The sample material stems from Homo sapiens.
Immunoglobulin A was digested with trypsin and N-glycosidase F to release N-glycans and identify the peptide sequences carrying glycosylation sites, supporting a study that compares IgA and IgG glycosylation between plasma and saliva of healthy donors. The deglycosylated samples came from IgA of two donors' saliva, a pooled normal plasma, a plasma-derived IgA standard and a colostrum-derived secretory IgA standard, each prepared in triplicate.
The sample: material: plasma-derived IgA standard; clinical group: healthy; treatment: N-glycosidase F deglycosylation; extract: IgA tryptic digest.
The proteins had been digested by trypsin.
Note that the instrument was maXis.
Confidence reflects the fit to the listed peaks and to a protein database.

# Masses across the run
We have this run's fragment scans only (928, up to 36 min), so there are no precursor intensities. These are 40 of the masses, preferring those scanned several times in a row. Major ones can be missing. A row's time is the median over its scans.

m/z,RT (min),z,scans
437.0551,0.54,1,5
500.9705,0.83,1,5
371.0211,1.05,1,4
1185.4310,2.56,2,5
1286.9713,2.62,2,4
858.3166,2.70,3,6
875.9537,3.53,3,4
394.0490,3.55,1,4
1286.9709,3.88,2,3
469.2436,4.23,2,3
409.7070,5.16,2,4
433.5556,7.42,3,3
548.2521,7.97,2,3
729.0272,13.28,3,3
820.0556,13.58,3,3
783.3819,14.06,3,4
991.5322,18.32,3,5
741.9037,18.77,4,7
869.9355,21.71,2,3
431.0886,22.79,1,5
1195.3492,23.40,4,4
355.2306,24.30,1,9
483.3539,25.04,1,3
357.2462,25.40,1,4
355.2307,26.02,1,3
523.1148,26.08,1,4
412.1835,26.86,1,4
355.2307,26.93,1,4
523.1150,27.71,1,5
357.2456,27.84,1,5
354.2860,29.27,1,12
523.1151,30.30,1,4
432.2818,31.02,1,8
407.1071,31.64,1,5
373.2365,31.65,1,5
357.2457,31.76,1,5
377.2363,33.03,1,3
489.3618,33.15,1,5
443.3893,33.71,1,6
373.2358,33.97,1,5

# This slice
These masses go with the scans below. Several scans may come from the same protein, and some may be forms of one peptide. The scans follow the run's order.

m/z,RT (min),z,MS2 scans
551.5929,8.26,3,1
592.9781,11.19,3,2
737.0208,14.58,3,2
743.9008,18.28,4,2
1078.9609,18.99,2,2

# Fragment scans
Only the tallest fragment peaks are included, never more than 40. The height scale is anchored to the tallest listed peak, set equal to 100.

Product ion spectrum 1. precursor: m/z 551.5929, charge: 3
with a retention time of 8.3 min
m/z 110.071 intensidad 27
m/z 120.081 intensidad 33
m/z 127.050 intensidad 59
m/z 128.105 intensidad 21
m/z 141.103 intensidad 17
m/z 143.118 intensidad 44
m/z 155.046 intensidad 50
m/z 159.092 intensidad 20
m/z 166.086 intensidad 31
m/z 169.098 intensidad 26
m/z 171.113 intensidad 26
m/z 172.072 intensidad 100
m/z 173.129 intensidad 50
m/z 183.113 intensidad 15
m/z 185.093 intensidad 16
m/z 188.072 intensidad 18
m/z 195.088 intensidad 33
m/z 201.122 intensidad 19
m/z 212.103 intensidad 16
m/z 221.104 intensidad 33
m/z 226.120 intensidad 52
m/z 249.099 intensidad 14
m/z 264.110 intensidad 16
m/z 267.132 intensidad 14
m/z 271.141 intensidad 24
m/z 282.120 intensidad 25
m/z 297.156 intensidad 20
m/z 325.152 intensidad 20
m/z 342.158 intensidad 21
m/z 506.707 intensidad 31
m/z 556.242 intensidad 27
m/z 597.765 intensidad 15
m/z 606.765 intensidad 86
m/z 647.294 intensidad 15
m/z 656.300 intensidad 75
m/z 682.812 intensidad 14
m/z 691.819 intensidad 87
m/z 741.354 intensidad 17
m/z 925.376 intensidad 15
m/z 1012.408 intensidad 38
Fragment annotation: 342.158 [y(2)], 925.376 [y(7)], 1012.408 [y(8)], 506.707 [y(8) 2+], 556.242 [y(9) 2+], 606.765 [y(10) 2+], 691.819 [y(12) 2+], 741.354 [y(13) 2+], 172.072 [b(2)], 271.141 [b(3)], 597.765 [y(10)-H2O 2+], 682.812 [y(12)-H2O 2+], 155.046 [b(2)-NH3], 325.152 [b(4)-NH3], 143.118 [internal VA-CO], 171.113 [internal VA], 195.088 [internal GH], 264.110 [internal SGH-H2O], 282.120 [internal SGH], 110.071 [imm(H)], 159.092 [imm(W)]
Interpretation: GNVAVTVSGHTC(+57.02)QHW - 99%

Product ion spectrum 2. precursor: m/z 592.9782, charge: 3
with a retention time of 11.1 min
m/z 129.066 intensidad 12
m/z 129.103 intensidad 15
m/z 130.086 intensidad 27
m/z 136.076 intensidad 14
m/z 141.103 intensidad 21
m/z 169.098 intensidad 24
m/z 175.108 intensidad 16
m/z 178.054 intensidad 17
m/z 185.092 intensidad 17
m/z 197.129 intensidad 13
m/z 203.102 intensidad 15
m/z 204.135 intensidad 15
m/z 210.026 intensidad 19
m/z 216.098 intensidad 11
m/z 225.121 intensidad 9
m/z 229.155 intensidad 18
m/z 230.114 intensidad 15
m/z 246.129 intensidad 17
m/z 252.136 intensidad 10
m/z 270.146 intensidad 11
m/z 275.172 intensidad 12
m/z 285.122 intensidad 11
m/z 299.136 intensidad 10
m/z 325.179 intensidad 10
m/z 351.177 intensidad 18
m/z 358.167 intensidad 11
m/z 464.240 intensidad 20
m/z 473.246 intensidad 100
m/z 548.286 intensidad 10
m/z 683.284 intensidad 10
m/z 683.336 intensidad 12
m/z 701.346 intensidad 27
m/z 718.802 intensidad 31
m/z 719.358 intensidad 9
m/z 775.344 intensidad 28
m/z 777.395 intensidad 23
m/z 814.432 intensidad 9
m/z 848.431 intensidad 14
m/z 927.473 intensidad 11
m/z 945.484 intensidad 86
Fragment annotation: 204.135 [y(2)], 275.172 [y(3)], 548.286 [y(5)], 777.395 [y(7)], 848.431 [y(8)], 945.484 [y(9)], 473.246 [y(9) 2+], 203.102 [b(2)], 719.358 [b(7)], 129.103 [y(1)-H2O], 130.086 [y(1)-NH3], 927.473 [y(9)-H2O], 464.240 [y(9)-H2O 2+], 185.092 [b(2)-H2O], 701.346 [b(7)-H2O], 814.432 [b(8)-H2O], 175.108 [a(2)], 129.066 [internal AG], 141.103 [internal PA-CO], 169.098 [internal PA], 216.098 [internal SQ], 230.114 [internal TQ], 252.136 [internal PAT-H2O], 270.146 [internal PAT]
Interpretation: TTSSQLTLPATQC(+57.02)LAGK - 99%

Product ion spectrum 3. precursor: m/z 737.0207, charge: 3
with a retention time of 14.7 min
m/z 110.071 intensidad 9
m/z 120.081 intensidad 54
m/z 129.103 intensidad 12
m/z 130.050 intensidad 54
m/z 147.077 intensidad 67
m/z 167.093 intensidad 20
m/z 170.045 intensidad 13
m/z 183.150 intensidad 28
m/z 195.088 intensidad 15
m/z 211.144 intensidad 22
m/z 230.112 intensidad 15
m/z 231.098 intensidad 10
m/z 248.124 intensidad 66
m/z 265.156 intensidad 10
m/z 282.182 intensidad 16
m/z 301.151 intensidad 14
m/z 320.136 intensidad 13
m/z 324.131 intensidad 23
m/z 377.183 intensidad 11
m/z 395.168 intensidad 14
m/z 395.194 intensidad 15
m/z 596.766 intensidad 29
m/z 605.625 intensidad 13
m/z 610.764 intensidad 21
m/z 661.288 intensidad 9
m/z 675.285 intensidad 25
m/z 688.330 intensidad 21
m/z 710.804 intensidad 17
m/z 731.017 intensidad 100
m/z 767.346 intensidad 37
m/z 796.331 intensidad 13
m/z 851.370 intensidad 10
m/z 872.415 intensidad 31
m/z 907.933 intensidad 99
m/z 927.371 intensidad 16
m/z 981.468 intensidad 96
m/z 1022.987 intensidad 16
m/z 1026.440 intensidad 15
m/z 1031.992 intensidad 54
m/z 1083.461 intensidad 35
Fragment annotation: 147.077 [y(1)], 248.124 [y(2)], 395.194 [y(3)], 301.151 [b(3)], 796.331 [b(7)], 927.371 [b(8)], 1026.440 [b(9)], 1083.461 [b(10)], 610.764 [b(11) 2+], 675.285 [b(12) 2+], 710.804 [b(13) 2+], 767.346 [b(14) 2+], 872.415 [b(16) 2+], 907.933 [b(17) 2+], 981.468 [b(18) 2+], 1031.992 [b(19) 2+], 130.050 [y(1)-NH3], 230.112 [y(2)-H2O], 231.098 [y(2)-NH3], 377.183 [y(3)-H2O], 1022.987 [b(19)-H2O 2+], 731.017 [prec-H2O 3+], 167.093 [internal GH-CO], 183.150 [internal LP-CO], 195.088 [internal GH], 211.144 [internal LP], 282.182 [internal ALP], 324.131 [internal GHE], 395.168 [internal GHEA], 110.071 [imm(H)], 120.081 [imm(F)]
Interpretation: KGDTFSC(+57.02)MVGHEALPLAFTQ - 99%

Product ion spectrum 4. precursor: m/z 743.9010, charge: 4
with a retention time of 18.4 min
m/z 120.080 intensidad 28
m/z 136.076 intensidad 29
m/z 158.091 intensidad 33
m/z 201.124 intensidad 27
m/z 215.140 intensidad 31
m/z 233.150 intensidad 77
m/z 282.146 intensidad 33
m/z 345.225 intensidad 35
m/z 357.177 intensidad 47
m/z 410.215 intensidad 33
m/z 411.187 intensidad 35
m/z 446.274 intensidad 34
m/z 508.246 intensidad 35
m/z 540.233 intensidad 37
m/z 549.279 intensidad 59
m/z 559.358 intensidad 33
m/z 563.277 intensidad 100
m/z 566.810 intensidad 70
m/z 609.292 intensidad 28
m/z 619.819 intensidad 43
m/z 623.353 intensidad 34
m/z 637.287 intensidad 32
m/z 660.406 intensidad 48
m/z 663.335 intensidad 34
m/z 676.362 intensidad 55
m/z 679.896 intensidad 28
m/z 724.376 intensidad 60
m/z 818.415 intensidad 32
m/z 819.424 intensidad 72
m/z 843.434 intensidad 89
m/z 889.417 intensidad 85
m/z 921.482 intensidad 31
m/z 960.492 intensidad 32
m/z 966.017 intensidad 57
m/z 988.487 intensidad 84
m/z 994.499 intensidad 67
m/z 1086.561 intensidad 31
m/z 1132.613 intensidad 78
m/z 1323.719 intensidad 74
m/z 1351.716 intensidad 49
Fragment annotation: 233.150 [y(2)], 889.417 [b(8)], 988.487 [b(9)], 563.277 [b(10) 2+], 619.819 [b(11) 2+], 1351.716 [b(12)], 676.362 [b(12) 2+], 994.499 [b(18) 2+], 663.335 [b(18) 3+], 1086.561 [b(20) 2+], 843.434 [b(23) 3+], 215.140 [y(2)-H2O], 960.492 [a(9)], 1323.719 [a(12)], 201.124 [internal VT], 282.146 [internal PPS], 357.177 [internal LNE], 411.187 [internal PPSE], 540.233 [internal PPSEE], 637.287 [internal PPPSEE], 120.080 [imm(F)]
Interpretation: SGNTFRPEVHLLPPPSEELALNELVTL - 90%

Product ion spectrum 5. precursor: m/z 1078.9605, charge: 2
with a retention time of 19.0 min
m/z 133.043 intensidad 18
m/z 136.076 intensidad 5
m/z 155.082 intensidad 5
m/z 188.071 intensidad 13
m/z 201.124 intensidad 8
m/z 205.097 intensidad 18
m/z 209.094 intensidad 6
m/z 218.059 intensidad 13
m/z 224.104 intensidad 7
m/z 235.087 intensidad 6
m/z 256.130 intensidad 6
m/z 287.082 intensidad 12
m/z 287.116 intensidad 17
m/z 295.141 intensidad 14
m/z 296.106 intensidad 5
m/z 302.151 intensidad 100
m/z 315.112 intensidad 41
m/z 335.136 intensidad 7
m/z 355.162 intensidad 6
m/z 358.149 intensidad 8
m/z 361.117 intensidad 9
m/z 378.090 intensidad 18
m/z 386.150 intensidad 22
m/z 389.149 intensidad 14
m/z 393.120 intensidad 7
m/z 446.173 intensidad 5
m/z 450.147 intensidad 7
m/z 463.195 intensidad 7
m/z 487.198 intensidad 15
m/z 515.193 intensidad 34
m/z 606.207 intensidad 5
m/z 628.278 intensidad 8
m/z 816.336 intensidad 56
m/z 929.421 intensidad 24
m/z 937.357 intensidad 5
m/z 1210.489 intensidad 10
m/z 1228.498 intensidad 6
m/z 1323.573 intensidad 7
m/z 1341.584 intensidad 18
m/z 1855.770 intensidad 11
Fragment annotation: 205.097 [y(1)], 302.151 [y(2)], 816.336 [y(7)], 929.421 [y(8)], 389.149 [b(3)], 446.173 [b(4)], 606.207 [b(5)], 1228.498 [b(11)], 1341.584 [b(12)], 1855.770 [b(17)], 937.357 [b(8)-H2O], 1210.489 [b(11)-H2O], 1323.573 [b(12)-H2O], 201.124 [a(2)], 155.082 [internal PG], 218.059 [internal C(+57.02)G], 315.112 [internal PGC(+57.02)], 361.117 [internal C(+57.02)AE], 378.090 [internal C(+57.02)GC(+57.02)], 386.150 [internal PGC(+57.02)A], 515.193 [internal PGC(+57.02)AE], 133.043 [imm(C(cam))], 136.076 [imm(Y)]
Interpretation: DLC(+57.02)GC(+57.02)YSVSSVLPGC(+57.02)AEPW - 90%

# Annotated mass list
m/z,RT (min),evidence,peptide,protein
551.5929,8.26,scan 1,GNVAVTVSGHTC(+57.02)QHW,PLG
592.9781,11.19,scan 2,TTSSQLTLPATQC(+57.02)LAGK,IGHA1
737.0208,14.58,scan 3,KGDTFSC(+57.02)MVGHEALPLAFTQ,IGHA1
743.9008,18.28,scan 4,SGNTFRPEVHLLPPPSEELALNELVTL,IGHA1 (or a close relative)
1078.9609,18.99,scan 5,DLC(+57.02)GC(+57.02)YSVSSVLPGC(+57.02)AEPW,IGHA1

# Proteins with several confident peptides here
- Scans 2, 3, 4 and 5: 4 peptides of Immunoglobulin heavy constant alpha 1 (IGHA1, P01876). These scans cover residues 65-81, 178-196, 222-248 and 307-326 of its 398 residues. 1 of the peptides could also come from a close relative.